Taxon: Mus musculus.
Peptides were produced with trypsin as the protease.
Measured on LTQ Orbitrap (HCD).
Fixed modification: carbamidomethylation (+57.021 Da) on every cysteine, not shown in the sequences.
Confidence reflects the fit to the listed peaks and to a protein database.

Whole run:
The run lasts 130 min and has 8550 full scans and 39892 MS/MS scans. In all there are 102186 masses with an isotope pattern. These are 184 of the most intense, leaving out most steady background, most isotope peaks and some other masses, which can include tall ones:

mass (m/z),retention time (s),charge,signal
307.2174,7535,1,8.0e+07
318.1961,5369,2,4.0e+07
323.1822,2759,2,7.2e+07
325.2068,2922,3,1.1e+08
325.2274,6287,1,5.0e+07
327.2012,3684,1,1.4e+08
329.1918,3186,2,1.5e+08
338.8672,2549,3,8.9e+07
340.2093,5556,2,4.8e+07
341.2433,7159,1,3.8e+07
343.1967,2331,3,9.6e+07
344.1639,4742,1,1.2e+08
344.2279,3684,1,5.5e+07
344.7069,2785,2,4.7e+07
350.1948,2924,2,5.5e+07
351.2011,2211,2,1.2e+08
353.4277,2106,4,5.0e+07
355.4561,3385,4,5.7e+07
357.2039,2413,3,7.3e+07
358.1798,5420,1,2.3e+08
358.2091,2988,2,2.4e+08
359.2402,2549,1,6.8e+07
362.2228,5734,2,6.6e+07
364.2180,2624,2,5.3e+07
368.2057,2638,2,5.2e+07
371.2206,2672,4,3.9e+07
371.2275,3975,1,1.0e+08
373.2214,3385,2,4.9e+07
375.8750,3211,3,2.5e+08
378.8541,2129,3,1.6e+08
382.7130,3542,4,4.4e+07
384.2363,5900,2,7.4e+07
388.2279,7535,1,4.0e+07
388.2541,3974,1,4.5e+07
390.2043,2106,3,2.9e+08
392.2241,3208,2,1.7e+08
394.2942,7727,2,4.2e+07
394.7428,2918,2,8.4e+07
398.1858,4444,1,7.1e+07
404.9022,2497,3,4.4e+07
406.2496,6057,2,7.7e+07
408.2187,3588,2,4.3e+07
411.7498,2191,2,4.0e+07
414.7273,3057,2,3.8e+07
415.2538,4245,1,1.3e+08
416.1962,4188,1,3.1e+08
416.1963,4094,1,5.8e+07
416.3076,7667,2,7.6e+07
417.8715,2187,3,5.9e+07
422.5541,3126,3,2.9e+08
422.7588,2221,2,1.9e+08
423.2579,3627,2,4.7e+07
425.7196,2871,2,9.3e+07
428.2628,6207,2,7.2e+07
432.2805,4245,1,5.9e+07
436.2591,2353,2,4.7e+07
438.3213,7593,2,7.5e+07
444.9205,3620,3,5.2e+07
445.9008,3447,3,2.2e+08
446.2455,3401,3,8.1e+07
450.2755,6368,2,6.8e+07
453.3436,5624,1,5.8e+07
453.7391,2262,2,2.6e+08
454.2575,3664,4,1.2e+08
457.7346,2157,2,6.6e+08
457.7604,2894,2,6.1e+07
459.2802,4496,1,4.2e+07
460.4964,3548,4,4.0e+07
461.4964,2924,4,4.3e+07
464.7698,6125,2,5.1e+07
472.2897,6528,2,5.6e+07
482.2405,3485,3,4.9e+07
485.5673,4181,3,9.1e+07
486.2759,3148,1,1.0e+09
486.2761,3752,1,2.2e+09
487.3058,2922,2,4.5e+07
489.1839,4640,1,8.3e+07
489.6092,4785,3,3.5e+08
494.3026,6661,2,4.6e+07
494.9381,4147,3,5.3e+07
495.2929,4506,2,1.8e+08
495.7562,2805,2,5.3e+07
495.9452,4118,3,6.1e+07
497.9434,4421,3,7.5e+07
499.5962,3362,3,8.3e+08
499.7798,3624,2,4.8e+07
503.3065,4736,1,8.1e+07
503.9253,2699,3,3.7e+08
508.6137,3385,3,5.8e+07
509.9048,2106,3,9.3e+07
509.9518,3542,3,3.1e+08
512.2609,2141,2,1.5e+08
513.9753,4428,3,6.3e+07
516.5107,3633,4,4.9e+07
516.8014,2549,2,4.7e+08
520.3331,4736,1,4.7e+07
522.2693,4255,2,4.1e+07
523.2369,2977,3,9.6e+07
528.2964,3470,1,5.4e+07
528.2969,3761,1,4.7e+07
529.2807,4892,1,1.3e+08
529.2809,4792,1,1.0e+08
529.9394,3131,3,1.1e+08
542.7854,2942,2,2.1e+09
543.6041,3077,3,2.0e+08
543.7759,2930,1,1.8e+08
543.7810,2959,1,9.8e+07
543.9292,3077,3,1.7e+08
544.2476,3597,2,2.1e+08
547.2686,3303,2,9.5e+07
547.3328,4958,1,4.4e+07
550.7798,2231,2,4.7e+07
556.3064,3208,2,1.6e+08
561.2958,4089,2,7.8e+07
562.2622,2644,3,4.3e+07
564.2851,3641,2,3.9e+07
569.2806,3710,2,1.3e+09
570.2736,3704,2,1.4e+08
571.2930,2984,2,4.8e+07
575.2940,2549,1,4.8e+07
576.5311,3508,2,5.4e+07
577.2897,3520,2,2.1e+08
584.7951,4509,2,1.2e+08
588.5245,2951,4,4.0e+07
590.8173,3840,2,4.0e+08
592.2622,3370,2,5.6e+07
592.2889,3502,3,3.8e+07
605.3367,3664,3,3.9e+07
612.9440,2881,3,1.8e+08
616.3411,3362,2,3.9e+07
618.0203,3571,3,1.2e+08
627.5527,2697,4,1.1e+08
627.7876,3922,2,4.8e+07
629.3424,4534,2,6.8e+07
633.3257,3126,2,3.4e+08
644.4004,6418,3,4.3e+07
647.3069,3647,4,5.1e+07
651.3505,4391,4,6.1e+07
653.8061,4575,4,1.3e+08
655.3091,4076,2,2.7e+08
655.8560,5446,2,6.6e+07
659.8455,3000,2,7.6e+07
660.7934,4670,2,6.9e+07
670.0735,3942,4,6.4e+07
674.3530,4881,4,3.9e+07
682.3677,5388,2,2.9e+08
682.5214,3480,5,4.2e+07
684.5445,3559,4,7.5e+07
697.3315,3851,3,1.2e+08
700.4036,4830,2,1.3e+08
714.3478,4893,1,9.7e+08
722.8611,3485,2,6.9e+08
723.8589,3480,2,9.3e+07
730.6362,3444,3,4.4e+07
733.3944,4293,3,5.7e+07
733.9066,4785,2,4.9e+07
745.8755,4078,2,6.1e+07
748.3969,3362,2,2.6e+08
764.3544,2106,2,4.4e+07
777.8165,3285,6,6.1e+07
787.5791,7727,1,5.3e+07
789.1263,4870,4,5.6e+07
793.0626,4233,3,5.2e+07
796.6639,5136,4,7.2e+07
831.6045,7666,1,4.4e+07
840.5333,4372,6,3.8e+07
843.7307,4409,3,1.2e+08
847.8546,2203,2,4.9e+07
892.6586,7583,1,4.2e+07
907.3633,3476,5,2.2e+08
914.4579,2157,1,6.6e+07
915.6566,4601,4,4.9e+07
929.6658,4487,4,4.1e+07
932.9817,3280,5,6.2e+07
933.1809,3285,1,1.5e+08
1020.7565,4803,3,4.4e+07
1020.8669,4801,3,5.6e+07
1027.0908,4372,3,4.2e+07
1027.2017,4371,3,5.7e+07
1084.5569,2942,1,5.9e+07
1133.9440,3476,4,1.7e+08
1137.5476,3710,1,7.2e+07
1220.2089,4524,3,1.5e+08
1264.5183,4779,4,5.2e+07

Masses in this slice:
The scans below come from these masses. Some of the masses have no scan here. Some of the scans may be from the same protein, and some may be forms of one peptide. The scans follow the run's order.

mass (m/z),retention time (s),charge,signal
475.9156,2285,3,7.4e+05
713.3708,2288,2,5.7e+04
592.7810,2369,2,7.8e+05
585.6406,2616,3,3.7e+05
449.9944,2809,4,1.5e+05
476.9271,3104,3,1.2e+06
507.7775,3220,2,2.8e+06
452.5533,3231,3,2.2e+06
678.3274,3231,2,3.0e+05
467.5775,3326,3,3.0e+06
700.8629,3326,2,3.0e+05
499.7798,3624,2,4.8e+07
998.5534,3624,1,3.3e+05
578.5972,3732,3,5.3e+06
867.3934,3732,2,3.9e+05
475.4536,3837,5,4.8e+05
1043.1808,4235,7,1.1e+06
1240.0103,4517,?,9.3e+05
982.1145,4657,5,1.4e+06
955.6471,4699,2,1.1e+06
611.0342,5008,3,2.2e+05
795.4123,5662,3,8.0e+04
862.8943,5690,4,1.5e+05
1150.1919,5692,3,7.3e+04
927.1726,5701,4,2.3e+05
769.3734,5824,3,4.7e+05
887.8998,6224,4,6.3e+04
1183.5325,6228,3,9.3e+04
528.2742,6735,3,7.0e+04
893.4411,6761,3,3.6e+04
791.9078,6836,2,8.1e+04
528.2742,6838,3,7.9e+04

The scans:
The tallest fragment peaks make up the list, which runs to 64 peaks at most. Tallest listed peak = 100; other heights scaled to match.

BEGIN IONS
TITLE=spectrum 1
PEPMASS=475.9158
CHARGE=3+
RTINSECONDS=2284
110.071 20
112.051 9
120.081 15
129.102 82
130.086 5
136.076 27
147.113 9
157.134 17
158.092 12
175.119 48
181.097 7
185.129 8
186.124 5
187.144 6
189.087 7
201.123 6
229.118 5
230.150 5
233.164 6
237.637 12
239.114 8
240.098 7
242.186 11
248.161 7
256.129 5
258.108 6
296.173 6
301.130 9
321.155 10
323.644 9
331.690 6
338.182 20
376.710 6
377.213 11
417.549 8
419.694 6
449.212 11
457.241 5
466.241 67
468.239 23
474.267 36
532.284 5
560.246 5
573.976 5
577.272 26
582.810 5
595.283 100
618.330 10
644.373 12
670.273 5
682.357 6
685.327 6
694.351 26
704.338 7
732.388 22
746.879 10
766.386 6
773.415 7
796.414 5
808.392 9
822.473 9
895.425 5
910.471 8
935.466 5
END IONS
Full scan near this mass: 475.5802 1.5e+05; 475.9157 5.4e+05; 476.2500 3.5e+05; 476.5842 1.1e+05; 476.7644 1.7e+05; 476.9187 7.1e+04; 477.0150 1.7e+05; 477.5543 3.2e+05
Call: LKTSTSNVEQYR - 98%
Peaks accounted for:
mz,ion
595.283,y4
466.241,y3
175.119,y1
136.076,immonium Y
577.272,y4-H2O
694.351,y5
732.388,b7
338.182,y2
158.092,y1-NH3
242.186,b2
449.212,y3-NH3
321.155,y2-NH3
808.392,y6
240.098,internal EQ-H2O
189.087,internal TS
201.123,internal VE-CO
258.108,internal EQ
229.118,internal VE
230.150,internal KT
895.425,y7

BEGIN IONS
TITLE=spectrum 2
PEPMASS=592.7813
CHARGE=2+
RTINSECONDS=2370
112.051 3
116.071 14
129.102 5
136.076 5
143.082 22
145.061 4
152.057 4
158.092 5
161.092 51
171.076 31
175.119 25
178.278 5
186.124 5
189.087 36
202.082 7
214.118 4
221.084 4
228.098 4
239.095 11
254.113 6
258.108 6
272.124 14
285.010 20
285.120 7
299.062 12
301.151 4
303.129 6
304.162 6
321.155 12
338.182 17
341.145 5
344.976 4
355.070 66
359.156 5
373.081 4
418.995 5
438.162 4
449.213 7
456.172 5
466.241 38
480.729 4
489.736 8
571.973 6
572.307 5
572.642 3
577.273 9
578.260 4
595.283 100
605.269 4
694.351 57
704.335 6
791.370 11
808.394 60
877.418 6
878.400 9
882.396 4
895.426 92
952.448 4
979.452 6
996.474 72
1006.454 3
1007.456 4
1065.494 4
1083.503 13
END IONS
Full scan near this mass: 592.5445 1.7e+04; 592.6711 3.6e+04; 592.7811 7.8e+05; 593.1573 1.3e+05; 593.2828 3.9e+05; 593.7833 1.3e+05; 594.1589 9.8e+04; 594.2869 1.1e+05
Relative to scan 1, the neutral mass is about 241.18 Da lighter. Shared peaks include that scan's y1, y2, y3, y4, y5, y6 and y7.
Call: TSTSNVEQYR - 99%
Peaks accounted for:
mz,ion
595.283,y4
895.426,y7
996.474,y8
808.394,y6
694.351,y5
161.092,a2
466.241,y3
189.087,b2
171.076,b2-H2O
175.119,y1
338.182,y2
272.124,b3-H2O
1083.503,y9
321.155,y2-NH3
791.370,y6-NH3
878.400,y7-NH3
577.273,y4-H2O
489.736,y8-H2O 2+
449.213,y3-NH3
285.120,internal TSN-H2O
202.082,internal SN
979.452,y8-NH3
303.129,internal TSN
258.108,internal EQ
877.418,y7-H2O
136.076,immonium Y
186.124,internal NV-CO
158.092,y1-NH3
359.156,b4-H2O
214.118,internal NV
1065.494,y9-H2O
578.260,y4-NH3
301.151,internal SNV

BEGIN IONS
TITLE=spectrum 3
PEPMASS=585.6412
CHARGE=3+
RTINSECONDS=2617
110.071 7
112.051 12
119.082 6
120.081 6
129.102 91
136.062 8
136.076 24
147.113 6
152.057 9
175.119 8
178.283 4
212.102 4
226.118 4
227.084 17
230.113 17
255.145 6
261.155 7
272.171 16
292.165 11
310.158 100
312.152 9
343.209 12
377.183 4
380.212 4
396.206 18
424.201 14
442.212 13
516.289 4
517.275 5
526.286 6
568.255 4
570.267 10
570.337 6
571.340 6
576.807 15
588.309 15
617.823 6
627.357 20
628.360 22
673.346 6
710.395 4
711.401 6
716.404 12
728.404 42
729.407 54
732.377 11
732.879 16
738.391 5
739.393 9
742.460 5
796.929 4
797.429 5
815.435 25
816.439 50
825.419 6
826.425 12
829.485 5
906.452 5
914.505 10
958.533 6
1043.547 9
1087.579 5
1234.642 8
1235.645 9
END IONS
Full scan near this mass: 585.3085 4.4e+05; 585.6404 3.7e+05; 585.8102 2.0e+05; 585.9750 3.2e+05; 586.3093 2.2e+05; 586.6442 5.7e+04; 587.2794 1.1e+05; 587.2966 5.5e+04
Call: YKTQFEELKAQQNK - 90%
Peaks accounted for:
mz,ion
129.102,y1-H2O
136.076,immonium Y
732.879,y12 2+ iso1
588.309,y5
716.404,y6
292.165,b2
732.377,y12 2+
1235.645,y10 iso1
1234.642,y10
261.155,y2
147.113,y1
120.081,immonium F
617.823,y10 2+
673.346,y11-NH3 2+
958.533,y8
829.485,y7
1087.579,y9
517.275,y4

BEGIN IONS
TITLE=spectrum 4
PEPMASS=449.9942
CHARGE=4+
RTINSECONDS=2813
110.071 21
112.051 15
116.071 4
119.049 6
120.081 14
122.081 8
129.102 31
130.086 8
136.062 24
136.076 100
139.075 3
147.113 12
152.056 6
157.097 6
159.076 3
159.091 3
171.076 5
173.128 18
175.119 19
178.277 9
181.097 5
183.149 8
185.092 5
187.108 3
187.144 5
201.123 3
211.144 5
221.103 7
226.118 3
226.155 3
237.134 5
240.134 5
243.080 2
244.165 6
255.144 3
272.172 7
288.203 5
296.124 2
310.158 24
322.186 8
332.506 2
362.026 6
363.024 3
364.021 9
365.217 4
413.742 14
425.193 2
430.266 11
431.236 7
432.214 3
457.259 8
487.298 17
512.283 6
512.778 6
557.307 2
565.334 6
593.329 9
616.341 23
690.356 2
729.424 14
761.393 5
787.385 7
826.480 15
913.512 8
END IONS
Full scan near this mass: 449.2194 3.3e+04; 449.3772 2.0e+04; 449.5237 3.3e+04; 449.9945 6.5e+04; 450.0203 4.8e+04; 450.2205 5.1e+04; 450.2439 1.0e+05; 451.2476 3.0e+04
Call: KTTVYYQSPLESKPR - 99%
Peaks accounted for:
mz,ion
136.076,immonium Y
616.341,y5
175.119,y1
173.128,internal TV-CO
487.298,y4
826.480,y7
729.424,y6
413.742,y7 2+
430.266,b4
593.329,b5
913.512,y8
457.259,y8 2+
183.149,internal PL-CO
272.172,y2
157.097,b3-H2O 2+
512.283,y9-H2O 2+
512.778,y9-NH3 2+
565.334,a5
185.092,internal SP
211.144,internal PL
365.217,y6 2+
255.144,y2-NH3
226.155,internal KP
201.123,internal TV

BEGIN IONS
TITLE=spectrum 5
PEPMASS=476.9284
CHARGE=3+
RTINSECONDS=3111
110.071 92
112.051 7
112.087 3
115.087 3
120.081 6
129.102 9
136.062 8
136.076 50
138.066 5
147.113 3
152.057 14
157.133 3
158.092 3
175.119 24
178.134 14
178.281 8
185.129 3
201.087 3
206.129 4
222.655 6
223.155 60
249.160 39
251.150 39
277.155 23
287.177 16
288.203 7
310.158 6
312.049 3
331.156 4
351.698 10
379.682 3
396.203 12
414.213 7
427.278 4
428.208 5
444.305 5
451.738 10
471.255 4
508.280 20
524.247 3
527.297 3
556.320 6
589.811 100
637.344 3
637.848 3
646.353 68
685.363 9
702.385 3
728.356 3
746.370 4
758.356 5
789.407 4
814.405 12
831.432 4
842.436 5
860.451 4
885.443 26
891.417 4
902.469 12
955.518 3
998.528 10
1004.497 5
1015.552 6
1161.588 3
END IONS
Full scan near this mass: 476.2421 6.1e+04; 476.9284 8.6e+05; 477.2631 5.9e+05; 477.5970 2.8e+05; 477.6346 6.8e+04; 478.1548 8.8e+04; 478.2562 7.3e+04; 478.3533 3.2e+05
Call: HLYLAEEERLR - 90%
Peaks accounted for:
mz,ion
589.811,y9 2+
110.071,immonium H
646.353,y10 2+
223.155,a2
136.076,immonium Y
251.150,b2
249.160,internal LY-CO
885.443,y7-NH3
175.119,y1
277.155,internal LY
508.280,y8 2+
287.177,y4 2+
902.469,y7
396.203,b3-H2O
814.405,y6-NH3
998.528,y8-NH3
451.738,y7 2+
351.698,y5 2+
685.363,y5-NH3
414.213,b3
288.203,y2
222.655,y3 2+
556.320,y4-NH3
1015.552,y8
444.305,y3
831.432,y6
427.278,y3-NH3
527.297,b4
702.385,y5
112.087,immonium R-NH3
185.129,internal LA
158.092,y1-NH3
201.087,internal AE
157.133,internal LA-CO
637.848,y10-H2O 2+ iso1
1161.588,y9-NH3
637.344,y10-H2O 2+

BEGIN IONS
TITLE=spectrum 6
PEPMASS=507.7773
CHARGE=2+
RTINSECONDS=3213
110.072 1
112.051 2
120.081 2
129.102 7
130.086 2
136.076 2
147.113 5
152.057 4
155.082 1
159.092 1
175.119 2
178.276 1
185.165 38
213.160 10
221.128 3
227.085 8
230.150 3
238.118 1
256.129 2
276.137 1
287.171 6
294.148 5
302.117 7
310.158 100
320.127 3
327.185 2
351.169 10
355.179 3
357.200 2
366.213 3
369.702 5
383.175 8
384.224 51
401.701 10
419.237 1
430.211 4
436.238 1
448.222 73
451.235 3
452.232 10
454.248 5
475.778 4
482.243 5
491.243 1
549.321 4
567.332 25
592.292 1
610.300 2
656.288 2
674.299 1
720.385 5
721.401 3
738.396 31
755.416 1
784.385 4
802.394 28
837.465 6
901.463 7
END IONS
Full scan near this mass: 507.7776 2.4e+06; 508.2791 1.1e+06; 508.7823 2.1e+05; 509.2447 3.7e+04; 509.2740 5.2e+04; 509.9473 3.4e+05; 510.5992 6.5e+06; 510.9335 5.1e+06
Call: IVK[Biotin]PGM[Oxidation]K - 90%
Peaks accounted for:
mz,ion
448.222,y4
384.224,y4-CH4SO
185.165,a2
738.396,y5-CH4SO
802.394,y5
567.332,b3
401.701,y5 2+
351.169,y3
213.160,b2
452.232,internal K[Biotin]P
129.102,y1-H2O
901.463,y6
302.117,internal PGM[Oxidation]
287.171,y3-CH4SO
837.465,y6-CH4SO
369.702,y5-CH4SO 2+
454.248,internal VK[Biotin]
294.148,y2
147.113,y1
549.321,b3-H2O
475.778,prec-CH4SO 2+
430.211,y4-H2O
721.401,b5
451.235,y6 2+
230.150,y2-CH4SO
656.288,internal K[Biotin]PGM[Oxidation]
130.086,y1-NH3
155.082,internal PG
419.237,y6-CH4SO 2+
276.137,y2-H2O

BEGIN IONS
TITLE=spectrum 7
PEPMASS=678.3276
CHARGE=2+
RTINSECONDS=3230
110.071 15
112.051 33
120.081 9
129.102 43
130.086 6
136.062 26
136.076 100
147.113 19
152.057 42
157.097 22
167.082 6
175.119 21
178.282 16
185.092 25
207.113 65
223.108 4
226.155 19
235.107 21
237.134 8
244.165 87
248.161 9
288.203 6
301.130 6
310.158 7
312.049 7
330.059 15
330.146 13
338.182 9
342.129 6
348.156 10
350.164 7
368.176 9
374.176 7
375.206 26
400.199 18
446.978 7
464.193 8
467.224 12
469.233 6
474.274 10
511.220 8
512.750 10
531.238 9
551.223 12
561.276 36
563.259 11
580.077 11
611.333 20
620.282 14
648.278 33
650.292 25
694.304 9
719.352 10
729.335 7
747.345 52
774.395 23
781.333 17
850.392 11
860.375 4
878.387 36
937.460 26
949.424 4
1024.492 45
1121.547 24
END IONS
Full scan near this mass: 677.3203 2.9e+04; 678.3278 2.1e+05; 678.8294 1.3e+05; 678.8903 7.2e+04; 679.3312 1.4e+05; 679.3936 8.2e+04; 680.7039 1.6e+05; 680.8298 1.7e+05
Call: YAPSYYHVMPK - 99%
Peaks accounted for:
mz,ion
136.076,immonium Y
244.165,y2
207.113,a2
747.345,internal PSYYHV
1024.492,y8
129.102,y1-H2O
561.276,y9 2+
648.278,internal PSYYH
937.460,y7
375.206,y3
185.092,internal PS
1121.547,y9
774.395,y6
157.097,internal PS-CO
235.107,b2
611.333,y5
147.113,y1
226.155,y2-H2O
400.199,internal YHV
110.071,immonium H
330.146,internal PSY-H2O
551.223,internal SYYH
563.259,internal YYHV
474.274,y4
512.750,y8 2+
348.156,internal PSY
531.238,internal YHVM
368.176,internal HVM
464.193,internal YYH
237.134,internal HV
511.220,internal PSYY
167.082,internal PS-H2O
301.130,internal YH
469.233,y7 2+
130.086,y1-NH3

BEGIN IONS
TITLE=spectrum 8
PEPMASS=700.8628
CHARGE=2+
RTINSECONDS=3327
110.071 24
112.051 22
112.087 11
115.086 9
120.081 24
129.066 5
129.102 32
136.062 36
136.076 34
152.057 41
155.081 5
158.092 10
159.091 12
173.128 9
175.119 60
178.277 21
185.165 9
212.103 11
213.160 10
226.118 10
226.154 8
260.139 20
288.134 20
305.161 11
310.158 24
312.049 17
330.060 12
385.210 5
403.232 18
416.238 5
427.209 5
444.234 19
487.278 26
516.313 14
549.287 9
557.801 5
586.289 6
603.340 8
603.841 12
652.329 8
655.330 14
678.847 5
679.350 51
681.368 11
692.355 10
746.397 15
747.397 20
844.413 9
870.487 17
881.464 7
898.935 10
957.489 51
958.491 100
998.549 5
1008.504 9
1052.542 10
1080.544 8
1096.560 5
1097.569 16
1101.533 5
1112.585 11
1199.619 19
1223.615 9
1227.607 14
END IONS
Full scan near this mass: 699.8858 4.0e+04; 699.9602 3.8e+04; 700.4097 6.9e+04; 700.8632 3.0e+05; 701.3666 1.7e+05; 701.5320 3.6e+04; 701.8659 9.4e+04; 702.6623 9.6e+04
Call: TWRPNPQQAFR - 99%
Peaks accounted for:
mz,ion
175.119,y1
957.489,y8
120.081,immonium F
288.134,b2
260.139,a2
444.234,b3
746.397,y6
655.330,b5
159.091,immonium W
112.087,immonium R-NH3
305.161,y2-NH3
158.092,y1-NH3
692.355,prec-NH3 2+
1008.504,b8
1096.560,y9-NH3
416.238,a3
427.209,b3-NH3

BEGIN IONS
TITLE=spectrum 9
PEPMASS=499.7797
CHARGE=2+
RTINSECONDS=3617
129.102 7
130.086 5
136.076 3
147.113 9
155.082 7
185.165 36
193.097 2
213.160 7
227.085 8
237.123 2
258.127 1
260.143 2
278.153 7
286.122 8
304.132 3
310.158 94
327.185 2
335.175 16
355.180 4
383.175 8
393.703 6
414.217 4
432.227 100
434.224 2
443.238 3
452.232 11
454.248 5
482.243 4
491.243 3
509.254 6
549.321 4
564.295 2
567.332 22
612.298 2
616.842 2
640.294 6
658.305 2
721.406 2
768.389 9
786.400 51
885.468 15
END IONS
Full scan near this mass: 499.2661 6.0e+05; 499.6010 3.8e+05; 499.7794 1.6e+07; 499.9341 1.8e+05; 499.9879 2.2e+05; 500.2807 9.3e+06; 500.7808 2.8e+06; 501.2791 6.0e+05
Against scan 6, the neutral mass is about 16.00 Da lighter. The peaks in common include that scan's b2, b3, b5 and y1. Shifted by that mass, divided by the ion's charge: that scan's y2 to 278.153, y3 to 335.175, y4 to 432.227, y5 to 786.400, y5 2+ to 393.703.
Call: IVK[Biotin]PGMK - 90%
Peaks accounted for:
mz,ion
432.227,y4
786.400,y5
185.165,a2
567.332,b3
335.175,y3
885.468,y6
452.232,internal K[Biotin]P
147.113,y1
286.122,internal PGM
129.102,y1-H2O
213.160,b2
278.153,y2
155.082,internal PG
393.703,y5 2+
640.294,internal K[Biotin]PGM
509.254,internal K[Biotin]PG
130.086,y1-NH3
454.248,internal VK[Biotin]
414.217,y4-H2O
549.321,b3-H2O
443.238,y6 2+
721.406,b5
260.143,y2-H2O

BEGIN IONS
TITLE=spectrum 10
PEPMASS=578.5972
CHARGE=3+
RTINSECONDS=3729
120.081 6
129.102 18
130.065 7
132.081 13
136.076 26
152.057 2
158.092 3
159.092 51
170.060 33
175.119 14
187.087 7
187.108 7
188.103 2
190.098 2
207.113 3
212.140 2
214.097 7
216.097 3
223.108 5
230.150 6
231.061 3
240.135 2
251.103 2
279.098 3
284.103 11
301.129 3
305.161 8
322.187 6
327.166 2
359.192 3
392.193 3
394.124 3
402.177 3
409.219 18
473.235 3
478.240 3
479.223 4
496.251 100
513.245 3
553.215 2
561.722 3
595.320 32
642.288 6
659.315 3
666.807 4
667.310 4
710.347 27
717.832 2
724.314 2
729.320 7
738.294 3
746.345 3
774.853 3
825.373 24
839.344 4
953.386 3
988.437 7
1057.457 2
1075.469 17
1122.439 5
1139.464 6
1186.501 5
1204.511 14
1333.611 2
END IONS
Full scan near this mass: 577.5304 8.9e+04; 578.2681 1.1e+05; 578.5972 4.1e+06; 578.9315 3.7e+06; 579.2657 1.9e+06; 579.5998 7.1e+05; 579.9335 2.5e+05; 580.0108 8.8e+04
Call: WNTKESYDDVSSFR - 99%
Peaks accounted for:
mz,ion
496.251,y4
159.092,immonium W
595.320,y5
710.347,y6
136.076,immonium Y
825.373,y7
409.219,y3
1075.469,y9
1204.511,y10
175.119,y1
284.103,b2-NH3
305.161,y2-NH3
187.108,internal VS
988.437,y8
729.320,b6-NH3
230.150,internal TK
642.288,b5-NH3
120.081,immonium F
1139.464,b9
322.187,y2
1186.501,y10-H2O
223.108,internal SY-CO
1122.439,b9-NH3
479.223,y4-NH3
667.310,y11 2+ iso1
666.807,y11 2+
301.129,b2
473.235,internal NTKE
478.240,y4-H2O
392.193,y3-NH3
158.092,y1-NH3
231.061,internal DD
402.177,b3
279.098,internal YD
359.192,internal TKE
513.245,b4-NH3
216.097,internal NT
746.345,b6
659.315,b5
561.722,b9-NH3 2+
394.124,internal YDD
212.140,internal TK-H2O
188.103,internal NT-CO
1057.457,y9-H2O
251.103,internal SY

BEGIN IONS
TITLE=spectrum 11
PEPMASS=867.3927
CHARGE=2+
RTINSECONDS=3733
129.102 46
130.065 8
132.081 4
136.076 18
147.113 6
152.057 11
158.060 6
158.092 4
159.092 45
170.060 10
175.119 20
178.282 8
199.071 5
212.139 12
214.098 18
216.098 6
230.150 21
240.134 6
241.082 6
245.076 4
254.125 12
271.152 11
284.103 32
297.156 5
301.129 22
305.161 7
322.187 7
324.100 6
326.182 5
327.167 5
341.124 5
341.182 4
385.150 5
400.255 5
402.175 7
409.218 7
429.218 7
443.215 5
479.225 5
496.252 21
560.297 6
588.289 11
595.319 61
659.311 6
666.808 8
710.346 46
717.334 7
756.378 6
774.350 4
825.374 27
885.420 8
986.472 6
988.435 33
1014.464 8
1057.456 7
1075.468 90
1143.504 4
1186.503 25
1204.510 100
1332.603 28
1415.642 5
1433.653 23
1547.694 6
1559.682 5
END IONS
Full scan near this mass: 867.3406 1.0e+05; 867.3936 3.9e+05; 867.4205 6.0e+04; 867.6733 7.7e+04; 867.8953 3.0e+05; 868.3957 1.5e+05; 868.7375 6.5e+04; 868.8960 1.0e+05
Same neutral mass as scan 10, in a different charge state and at about the same time. Shared peaks include that scan's y4, y5, y6, y7, y8, y9, y10 and y11 2+.
Call: WNTKESYDDVSSFR - 99%
Peaks accounted for:
mz,ion
1204.510,y10
1075.468,y9
595.319,y5
710.346,y6
159.092,immonium W
988.435,y8
284.103,b2-NH3
1332.603,y11
825.374,y7
1186.503,y10-H2O
1433.653,y12
301.129,b2
230.150,internal TK
496.252,y4
175.119,y1
136.076,immonium Y
212.139,internal TK-H2O
666.808,y11 2+
402.175,b3
322.187,y2
305.161,y2-NH3
409.218,y3
1057.456,y9-H2O
717.334,y12 2+
659.311,b5
1547.694,y13
216.098,internal NT
479.225,y4-NH3
1415.642,y12-H2O
385.150,b3-NH3
158.092,y1-NH3
774.350,y13 2+

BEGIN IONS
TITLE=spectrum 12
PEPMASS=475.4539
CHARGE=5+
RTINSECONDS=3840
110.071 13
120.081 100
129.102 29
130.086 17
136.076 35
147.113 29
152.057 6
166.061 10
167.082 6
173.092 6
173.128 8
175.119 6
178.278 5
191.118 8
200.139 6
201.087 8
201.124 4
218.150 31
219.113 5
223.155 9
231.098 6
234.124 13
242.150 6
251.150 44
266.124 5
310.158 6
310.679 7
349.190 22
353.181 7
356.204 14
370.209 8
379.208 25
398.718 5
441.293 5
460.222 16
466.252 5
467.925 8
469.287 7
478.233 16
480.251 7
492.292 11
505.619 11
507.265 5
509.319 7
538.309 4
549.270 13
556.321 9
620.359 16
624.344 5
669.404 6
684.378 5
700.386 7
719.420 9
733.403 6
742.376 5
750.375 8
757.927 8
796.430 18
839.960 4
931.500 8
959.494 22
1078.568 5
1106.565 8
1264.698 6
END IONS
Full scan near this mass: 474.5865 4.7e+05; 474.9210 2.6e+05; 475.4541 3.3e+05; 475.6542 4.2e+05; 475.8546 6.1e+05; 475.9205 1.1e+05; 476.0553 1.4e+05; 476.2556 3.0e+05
Call: LHQLQVPTKRPTDYFAEMAK - 99%
Peaks accounted for:
mz,ion
120.081,immonium F
251.150,b2
136.076,immonium Y
218.150,y2
147.113,y1
129.102,y1-H2O
379.208,b3
349.190,y3
130.086,y1-NH3
478.233,y4
460.222,y4-H2O
110.071,immonium H
549.270,y5
492.292,b4
505.619,b13 3+
223.155,a2
719.420,b6
757.927,b13 2+
191.118,internal FA-CO
370.209,internal QLQ
201.087,internal AE
310.679,b5 2+
200.139,y2-H2O
173.092,internal AE-CO
242.150,internal QL
507.265,internal HQLQ
219.113,internal FA
266.124,internal HQ
201.124,y2-NH3

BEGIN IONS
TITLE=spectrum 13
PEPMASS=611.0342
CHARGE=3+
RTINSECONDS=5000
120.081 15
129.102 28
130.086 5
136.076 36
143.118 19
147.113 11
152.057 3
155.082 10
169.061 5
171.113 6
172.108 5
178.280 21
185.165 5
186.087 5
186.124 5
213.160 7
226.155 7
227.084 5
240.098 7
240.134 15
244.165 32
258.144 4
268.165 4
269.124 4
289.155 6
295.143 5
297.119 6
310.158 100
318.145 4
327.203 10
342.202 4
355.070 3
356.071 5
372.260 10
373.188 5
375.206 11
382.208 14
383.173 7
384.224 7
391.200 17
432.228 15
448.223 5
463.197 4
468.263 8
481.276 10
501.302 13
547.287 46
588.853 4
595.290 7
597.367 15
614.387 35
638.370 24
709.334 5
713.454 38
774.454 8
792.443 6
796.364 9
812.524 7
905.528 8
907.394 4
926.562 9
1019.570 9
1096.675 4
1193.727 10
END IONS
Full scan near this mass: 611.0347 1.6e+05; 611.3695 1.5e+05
Call: GLLK[Biotin]PGLNVVLEKPK - 90%
Peaks accounted for:
mz,ion
713.454,y6
614.387,y5
244.165,y2
129.102,y1-H2O
638.370,b4
143.118,a2
597.367,y11 2+
382.208,internal PGLN
501.302,y4
147.113,y1
481.276,internal PGLNV
1193.727,y11
327.203,internal LNV
372.260,y3
1019.570,b8
926.562,y8
905.528,b7
774.454,y12 2+
384.224,internal GLNV
812.524,y7
226.155,y2-H2O
171.113,b2
792.443,b6
130.086,y1-NH3
342.202,internal VLE
588.853,y11-NH3 2+
268.165,internal PGL
1096.675,y10

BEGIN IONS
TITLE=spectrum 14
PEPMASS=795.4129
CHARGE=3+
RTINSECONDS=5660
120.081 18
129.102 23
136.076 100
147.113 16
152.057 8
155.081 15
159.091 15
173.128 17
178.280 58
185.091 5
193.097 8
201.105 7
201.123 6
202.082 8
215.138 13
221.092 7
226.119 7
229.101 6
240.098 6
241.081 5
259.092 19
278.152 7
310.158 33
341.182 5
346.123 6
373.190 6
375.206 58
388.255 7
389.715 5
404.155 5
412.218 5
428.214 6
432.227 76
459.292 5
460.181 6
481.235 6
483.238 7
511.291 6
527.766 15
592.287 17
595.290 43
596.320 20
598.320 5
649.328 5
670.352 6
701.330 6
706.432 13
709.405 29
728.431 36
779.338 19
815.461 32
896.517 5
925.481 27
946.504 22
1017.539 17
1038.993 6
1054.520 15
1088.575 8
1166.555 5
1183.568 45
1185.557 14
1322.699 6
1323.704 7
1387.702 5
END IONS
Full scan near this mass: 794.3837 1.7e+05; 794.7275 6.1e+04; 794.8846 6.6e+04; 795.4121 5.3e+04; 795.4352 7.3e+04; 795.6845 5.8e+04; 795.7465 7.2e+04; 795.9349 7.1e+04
Call: K[Biotin]GAILSEEELAAMSPTAAAVAK - 80%
Peaks accounted for:
mz,ion
1183.568,b9
728.431,y8
815.461,y9
709.405,b5
925.481,b7
129.102,y1-H2O
946.504,y10
596.320,b4
1017.539,y11
592.287,b9 2+
147.113,y1
1054.520,b8
527.766,b8 2+
1088.575,y12
483.238,b3
388.255,y4
201.123,y2-NH3
346.123,internal SEE
511.291,internal PTAAAV
412.218,internal PTAAA
389.715,b6-H2O 2+
459.292,y5
341.182,internal PTAA

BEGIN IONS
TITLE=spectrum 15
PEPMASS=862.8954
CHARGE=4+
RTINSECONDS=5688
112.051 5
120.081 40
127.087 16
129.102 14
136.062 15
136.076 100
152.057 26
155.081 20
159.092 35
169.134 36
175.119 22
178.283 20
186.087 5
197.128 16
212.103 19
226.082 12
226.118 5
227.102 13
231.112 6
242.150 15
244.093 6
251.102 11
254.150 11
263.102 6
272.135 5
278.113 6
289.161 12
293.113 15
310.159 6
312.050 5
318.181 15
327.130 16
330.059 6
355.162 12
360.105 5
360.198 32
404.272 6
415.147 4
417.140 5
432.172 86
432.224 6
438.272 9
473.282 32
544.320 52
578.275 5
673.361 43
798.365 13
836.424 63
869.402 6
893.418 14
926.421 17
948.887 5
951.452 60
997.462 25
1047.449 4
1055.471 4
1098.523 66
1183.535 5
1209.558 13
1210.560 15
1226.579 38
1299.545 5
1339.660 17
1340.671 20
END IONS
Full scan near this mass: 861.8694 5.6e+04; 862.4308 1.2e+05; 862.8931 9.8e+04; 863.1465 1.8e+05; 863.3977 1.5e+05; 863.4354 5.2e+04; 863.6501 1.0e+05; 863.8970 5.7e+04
Call: AGPEADKEQAWDDEENAGPVLQFDYEALANR - 99%
Peaks accounted for:
mz,ion
136.076,immonium Y
1098.523,y9
836.424,y7
951.452,y8
544.320,y5
673.361,y6
120.081,immonium F
1226.579,y10
169.134,internal PV-CO
159.092,immonium W
473.282,y4
360.198,y3
997.462,b10
175.119,y1
1340.671,y11 iso1
155.081,internal GP
1339.660,y11
926.421,b9
127.087,internal GP-CO
197.128,internal PV
1210.560,y10-NH3 iso1
242.150,internal LQ
293.113,internal YE
798.365,b8
227.102,internal PE
1209.558,y10-NH3
226.082,internal EN-H2O
289.161,y2
355.162,b4
254.150,internal GPV
438.272,internal PVLQ
244.093,internal EN
263.102,internal FD
1183.535,b11
226.118,b3
417.140,internal WDD
360.105,internal DDE
186.087,internal NA
948.887,b18-NH3 2+
272.135,y2-NH3

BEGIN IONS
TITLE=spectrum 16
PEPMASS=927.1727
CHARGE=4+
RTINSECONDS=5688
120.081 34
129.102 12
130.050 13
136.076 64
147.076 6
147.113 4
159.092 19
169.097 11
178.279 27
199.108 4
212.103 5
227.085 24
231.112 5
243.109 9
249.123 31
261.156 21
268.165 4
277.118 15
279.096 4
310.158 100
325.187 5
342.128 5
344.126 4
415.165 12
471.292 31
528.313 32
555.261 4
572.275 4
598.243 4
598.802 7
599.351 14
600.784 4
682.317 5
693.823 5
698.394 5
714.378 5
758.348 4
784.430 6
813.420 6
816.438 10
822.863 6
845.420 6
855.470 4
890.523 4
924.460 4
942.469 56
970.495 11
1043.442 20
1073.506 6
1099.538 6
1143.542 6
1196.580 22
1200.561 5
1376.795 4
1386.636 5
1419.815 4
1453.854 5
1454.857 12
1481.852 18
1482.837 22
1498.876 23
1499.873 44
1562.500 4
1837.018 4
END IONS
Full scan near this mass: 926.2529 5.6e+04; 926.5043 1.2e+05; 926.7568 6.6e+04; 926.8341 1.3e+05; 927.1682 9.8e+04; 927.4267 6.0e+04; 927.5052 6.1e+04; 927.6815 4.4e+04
Call: RKVQADDGSDAGWEEYYDYIFPEDAANQPNLK via the M+1 peak - 98%
Peaks accounted for:
mz,ion
136.076,immonium Y
120.081,immonium F
471.292,y4
1196.580,y11
1043.442,b18 2+
159.092,immonium W
599.351,y5
129.102,y1-H2O
970.495,y9
598.802,y11 2+
822.863,b15 2+
1143.542,b11
813.420,b7
784.430,y7
1099.538,y10
693.823,b13 2+
1386.636,b13
325.187,internal PNL
1200.561,b12
342.128,internal PED
698.394,b6
600.784,b12 2+
855.470,y8
147.113,y1
758.348,b14 2+
572.275,b11 2+
598.243,internal PEDAAN

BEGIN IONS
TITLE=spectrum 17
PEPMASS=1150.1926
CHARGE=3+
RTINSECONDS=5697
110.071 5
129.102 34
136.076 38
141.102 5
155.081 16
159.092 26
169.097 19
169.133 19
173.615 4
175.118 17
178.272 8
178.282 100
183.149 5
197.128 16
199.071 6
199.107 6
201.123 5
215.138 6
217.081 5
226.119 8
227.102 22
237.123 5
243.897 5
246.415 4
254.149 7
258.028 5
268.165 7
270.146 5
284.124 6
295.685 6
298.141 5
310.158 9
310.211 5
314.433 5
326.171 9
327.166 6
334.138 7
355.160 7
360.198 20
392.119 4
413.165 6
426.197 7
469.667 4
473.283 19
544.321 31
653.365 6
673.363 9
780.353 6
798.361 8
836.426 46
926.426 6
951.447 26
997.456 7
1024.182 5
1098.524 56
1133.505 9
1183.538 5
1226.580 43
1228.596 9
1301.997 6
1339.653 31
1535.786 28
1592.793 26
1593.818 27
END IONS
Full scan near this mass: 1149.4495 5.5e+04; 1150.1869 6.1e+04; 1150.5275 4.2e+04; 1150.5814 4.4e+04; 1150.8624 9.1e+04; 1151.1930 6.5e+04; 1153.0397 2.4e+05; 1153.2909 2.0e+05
The same neutral mass as scan 15, in a different charge state and at about the same time. Shared peaks include that scan's y4, y5, y6, y7, y8, y9, y10 and y11.
Call: AGPEADKEQAWDDEENAGPVLQFDYEALANR - 99%
Peaks accounted for:
mz,ion
1098.524,y9
836.426,y7
1226.580,y10
136.076,immonium Y
1339.653,y11
544.321,y5
1535.786,y13
159.092,immonium W
1592.793,y14
951.447,y8
227.102,internal PE
360.198,y3
473.283,y4
169.133,internal PV-CO
175.118,y1
197.128,internal PV
155.081,internal GP
673.363,y6
1133.505,y20 2+
226.119,b3
798.361,b8
355.160,b4
426.197,b5
254.149,internal GPV
997.456,b10
780.353,b8-H2O
327.166,a4
926.426,b9
413.165,internal PEAD
284.124,internal GPE
199.107,internal PE-CO
1183.538,b11
298.141,internal PEA
310.211,internal PVL

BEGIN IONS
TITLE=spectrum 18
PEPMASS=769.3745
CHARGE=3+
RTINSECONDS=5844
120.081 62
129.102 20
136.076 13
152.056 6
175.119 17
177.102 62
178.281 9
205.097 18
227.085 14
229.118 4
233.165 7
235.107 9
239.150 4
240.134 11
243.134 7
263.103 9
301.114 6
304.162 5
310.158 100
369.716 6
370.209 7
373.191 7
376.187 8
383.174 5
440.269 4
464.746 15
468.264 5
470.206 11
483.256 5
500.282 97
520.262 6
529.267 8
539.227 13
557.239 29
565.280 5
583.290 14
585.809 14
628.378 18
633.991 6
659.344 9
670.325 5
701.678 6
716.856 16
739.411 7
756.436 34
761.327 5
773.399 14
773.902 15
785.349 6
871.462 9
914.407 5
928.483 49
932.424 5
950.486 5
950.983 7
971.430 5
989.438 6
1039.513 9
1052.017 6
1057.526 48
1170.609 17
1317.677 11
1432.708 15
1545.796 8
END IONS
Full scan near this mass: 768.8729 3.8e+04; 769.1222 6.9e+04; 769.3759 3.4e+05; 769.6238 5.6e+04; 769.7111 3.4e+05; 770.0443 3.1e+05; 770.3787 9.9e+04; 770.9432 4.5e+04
Call: GFSDK[Biotin]LDFLEGDQKPVER - 90%
Peaks accounted for:
mz,ion
500.282,y4
177.102,a2
120.081,immonium F
928.483,y8
1057.526,y9
756.436,y6
557.239,internal SDK[Biotin]
205.097,b2
628.378,y5
175.119,y1
1170.609,y10
716.856,y12 2+
773.902,y13 2+ iso1
1432.708,y12
464.746,y8 2+
773.399,y13 2+
583.290,internal DK[Biotin]L
585.809,y10 2+
539.227,internal SDK[Biotin]-H2O
470.206,internal DK[Biotin]
1317.677,y11
263.103,internal DF
1039.513,y9-H2O
235.107,internal FS
871.462,y7
659.344,y11 2+
529.267,y9 2+
376.187,internal LDF
1545.796,y13
739.411,y6-NH3
950.983,y14 2+ iso1
243.134,internal LE
370.209,y6-NH3 2+
369.716,y6-H2O 2+
520.262,y9-H2O 2+
301.114,internal GDQ
989.438,b7
670.325,internal SDK[Biotin]L
483.256,y4-NH3
761.327,b5
468.264,internal K[Biotin]L
304.162,y2
971.430,b7-H2O
950.486,y14 2+
229.118,internal LD
440.269,internal K[Biotin]L-CO

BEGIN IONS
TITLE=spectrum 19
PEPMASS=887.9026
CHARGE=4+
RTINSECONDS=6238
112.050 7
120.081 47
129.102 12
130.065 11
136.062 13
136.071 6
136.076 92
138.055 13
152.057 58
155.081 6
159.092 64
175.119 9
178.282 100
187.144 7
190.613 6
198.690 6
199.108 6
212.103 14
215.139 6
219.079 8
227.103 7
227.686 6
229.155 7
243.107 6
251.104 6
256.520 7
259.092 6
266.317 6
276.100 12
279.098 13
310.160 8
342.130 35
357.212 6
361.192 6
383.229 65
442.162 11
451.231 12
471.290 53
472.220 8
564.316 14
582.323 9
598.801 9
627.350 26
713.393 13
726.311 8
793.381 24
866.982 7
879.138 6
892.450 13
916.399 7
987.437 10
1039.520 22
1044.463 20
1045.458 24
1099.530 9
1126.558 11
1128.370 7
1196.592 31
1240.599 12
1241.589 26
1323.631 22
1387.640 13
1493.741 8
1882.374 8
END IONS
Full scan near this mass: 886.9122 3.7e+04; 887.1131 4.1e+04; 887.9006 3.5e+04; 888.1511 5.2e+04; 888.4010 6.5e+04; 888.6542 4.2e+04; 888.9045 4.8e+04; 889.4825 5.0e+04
Call: KVQADDGSDAGWEEYYDYIFPEDAANQPNLK - 60%
Peaks accounted for:
mz,ion
136.076,immonium Y
159.092,immonium W
471.290,y4
120.081,immonium F
342.130,internal PED
1196.592,y11
1045.458,b11 iso1
1044.463,b11
713.393,y6
129.102,y1-H2O
442.162,internal YYD
987.437,b10
582.323,y5-NH3
598.801,y11 2+
1099.530,y10
916.399,b9
357.212,y3-NH3

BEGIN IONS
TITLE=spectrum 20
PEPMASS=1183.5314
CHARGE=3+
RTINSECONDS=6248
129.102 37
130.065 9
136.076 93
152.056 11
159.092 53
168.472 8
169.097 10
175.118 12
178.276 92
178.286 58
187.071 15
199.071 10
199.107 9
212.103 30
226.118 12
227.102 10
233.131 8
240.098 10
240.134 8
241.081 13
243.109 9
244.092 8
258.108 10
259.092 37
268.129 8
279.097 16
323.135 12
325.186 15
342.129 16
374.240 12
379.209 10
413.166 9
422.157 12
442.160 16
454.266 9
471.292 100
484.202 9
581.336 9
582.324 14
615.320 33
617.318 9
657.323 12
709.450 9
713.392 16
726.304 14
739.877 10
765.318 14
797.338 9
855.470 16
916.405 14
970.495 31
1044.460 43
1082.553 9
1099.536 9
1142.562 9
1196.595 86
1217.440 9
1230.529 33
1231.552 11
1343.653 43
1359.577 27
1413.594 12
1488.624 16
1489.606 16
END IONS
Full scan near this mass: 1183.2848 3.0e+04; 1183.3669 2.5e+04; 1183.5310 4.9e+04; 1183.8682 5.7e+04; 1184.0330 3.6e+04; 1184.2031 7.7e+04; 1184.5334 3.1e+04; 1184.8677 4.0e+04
Call: KVQADDGSDAGWEEYYDYIFPEDAANQPNLK - 90%
Peaks accounted for:
mz,ion
471.292,y4
136.076,immonium Y
1196.595,y11
159.092,immonium W
1044.460,b11
1343.653,y12
129.102,y1-H2O
259.092,internal EE
1230.529,b12
970.495,y9
212.103,internal PN
1359.577,b13
342.129,internal PED
713.392,y6
855.470,y8
442.160,internal YYD
279.097,internal YD
1488.624,b14
187.071,internal AD
325.186,internal PNL
582.324,y5-NH3
916.405,b9
241.081,internal EE-H2O
657.323,b6
226.118,internal QP
422.157,internal EEY
374.240,y3
227.102,internal PE
258.108,internal DAA
413.166,internal PEDA
1099.536,y10
243.109,internal NQ
199.107,internal PE-CO
484.202,internal PEDAA
454.266,y4-NH3
244.092,internal DAG

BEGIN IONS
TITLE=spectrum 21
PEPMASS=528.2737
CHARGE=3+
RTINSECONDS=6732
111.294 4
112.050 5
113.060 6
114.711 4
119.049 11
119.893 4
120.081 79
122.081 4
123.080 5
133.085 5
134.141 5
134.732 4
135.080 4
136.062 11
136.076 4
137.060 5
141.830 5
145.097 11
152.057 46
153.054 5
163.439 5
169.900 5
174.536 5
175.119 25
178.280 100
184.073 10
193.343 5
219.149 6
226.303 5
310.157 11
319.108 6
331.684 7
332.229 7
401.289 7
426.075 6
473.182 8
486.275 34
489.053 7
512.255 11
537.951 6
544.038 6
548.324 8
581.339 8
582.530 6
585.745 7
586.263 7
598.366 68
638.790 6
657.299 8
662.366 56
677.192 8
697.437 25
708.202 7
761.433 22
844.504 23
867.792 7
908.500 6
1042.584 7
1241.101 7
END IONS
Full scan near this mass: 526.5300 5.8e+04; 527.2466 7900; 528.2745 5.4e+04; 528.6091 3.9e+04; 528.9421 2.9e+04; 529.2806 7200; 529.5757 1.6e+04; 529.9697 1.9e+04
Call: TASCALAFVNM[Oxidation]LLR - 90%
Peaks accounted for:
mz,ion
120.081,immonium F
598.366,y5-CH4SO
662.366,y5
697.437,y6-CH4SO
175.119,y1
844.504,y7-CH4SO
761.433,y6
145.097,a2
473.182,b5-H2O
548.324,y4
657.299,b7-H2O
586.263,b6-H2O
401.289,y3
331.684,y5 2+
908.500,y7
319.108,internal ASC

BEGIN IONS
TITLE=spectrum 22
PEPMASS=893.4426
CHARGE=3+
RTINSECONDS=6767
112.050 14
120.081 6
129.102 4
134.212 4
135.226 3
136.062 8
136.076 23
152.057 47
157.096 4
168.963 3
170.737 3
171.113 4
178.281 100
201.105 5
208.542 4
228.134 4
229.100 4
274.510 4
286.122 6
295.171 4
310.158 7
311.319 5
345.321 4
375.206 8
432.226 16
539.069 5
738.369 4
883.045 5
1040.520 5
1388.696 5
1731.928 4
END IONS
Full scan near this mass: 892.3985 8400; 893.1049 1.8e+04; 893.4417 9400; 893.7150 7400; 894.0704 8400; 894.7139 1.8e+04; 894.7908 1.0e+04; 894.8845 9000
Call: no reliable match

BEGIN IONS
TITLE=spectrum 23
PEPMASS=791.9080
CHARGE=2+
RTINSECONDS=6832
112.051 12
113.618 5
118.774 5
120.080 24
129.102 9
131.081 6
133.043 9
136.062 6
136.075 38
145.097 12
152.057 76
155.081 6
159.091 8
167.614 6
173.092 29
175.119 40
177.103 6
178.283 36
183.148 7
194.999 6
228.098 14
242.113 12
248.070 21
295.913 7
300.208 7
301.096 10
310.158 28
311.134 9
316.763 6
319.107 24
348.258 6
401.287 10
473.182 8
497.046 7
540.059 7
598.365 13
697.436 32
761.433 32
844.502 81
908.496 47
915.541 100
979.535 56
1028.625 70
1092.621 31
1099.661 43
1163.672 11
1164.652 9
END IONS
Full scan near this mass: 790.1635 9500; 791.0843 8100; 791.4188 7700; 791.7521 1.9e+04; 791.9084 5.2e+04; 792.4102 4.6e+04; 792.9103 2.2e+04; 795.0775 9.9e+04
Same neutral mass as scan 21, in a different charge state, but 2 min later. Recurring here: that scan's y1, y3, y6 and y7.
Call: TASCALAFVNM[Oxidation]LLR - 99%
Peaks accounted for:
mz,ion
915.541,y8-CH4SO
844.502,y7-CH4SO
1028.625,y9-CH4SO
979.535,y8
908.496,y7
1099.661,y10-CH4SO
175.119,y1
761.433,y6
697.436,y6-CH4SO
1092.621,y9
173.092,b2
319.107,internal ASC
120.080,immonium F
598.365,y5-CH4SO
145.097,a2
242.113,b3-H2O
301.096,internal ASC-H2O
401.287,y3
133.043,immonium C(cam)
473.182,b5-H2O
155.081,b2-H2O

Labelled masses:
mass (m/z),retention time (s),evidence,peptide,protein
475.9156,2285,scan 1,LKTSTSNVEQYR,Tpr
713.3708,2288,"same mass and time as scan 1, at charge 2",LKTSTSNVEQYR,Tpr
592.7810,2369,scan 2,TSTSNVEQYR,Tpr
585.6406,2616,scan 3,YKTQFEELKAQQNK,Tpr
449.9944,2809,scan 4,KTTVYYQSPLESKPR,Atad2
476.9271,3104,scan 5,HLYLAEEERLR,Ccdc59
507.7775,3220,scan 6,IVK[Biotin]PGM[Oxidation]K,Tpr
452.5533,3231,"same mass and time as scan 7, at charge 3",YAPSYYHVMPK,Atad2
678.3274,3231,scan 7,YAPSYYHVMPK,Atad2
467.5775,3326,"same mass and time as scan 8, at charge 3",TWRPNPQQAFR,Ccdc59
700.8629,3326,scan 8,TWRPNPQQAFR,Ccdc59
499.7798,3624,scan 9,IVK[Biotin]PGMK,Tpr
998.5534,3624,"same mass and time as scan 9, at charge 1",IVK[Biotin]PGMK,Tpr
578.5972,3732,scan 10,WNTKESYDDVSSFR,Ebna1bp2
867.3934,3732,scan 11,WNTKESYDDVSSFR,Ebna1bp2
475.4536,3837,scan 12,LHQLQVPTKRPTDYFAEMAK,Ebna1bp2
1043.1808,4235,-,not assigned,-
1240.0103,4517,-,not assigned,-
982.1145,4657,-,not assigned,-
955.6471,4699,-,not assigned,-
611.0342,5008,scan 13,GLLK[Biotin]PGLNVVLEKPK,Ebna1bp2
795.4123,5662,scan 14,K[Biotin]GAILSEEELAAMSPTAAAVAK (uncertain),"Tpr, if the peptide is right"
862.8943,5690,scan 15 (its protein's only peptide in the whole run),AGPEADKEQAWDDEENAGPVLQFDYEALANR,Rrp1 (rests on one peptide)
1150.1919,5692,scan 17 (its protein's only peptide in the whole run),AGPEADKEQAWDDEENAGPVLQFDYEALANR,Rrp1 (rests on one peptide)
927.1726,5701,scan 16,RKVQADDGSDAGWEEYYDYIFPEDAANQPNLK via the M+1 peak,Crnkl1
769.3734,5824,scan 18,GFSDK[Biotin]LDFLEGDQKPVER,Ebna1bp2
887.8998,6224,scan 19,KVQADDGSDAGWEEYYDYIFPEDAANQPNLK (uncertain),"Crnkl1, if the peptide is right"
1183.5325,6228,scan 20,KVQADDGSDAGWEEYYDYIFPEDAANQPNLK,Crnkl1
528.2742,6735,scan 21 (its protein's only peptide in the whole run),TASCALAFVNM[Oxidation]LLR,Cdkn2a (rests on one peptide)
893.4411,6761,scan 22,not assigned,-
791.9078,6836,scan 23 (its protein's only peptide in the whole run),TASCALAFVNM[Oxidation]LLR,Cdkn2a (rests on one peptide)
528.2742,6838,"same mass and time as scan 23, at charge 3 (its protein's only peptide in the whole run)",TASCALAFVNM[Oxidation]LLR,Cdkn2a (rests on one peptide)

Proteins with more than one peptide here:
- Scans 1, 2, 3, 6 and 9: 4 peptides of Nucleoprotein TPR (Tpr, F6ZDS4). These scans cover residues 462-468, 1029-1040 and 1515-1528 of its 2431 residues. Scan 14 may belong here too.
- Scans 4 and 7: 2 peptides of ATPase family AAA domain-containing protein 2 (Atad2, G3X963). These scans cover residues 279-293 and 1091-1101 of its 1364 residues.
- Scans 5 and 8: 2 peptides of Thyroid transcription factor 1-associated protein 26 (Ccdc59, Q8R2N0). These scans cover residues 36-46 and 95-105 of its 240 residues.
- Scans 10, 11, 12, 13 and 18: 4 peptides of Probable rRNA-processing protein EBP2 (Ebna1bp2, Q9D903). These scans cover residues 30-44, 123-142, 205-222 and 259-272 of its 306 residues.
- Scans 16 and 20: 2 peptides of Crooked neck-like protein 1 (Crnkl1, P63154). These scans cover residues 625-656 of its 690 residues. Scan 19 may belong here too.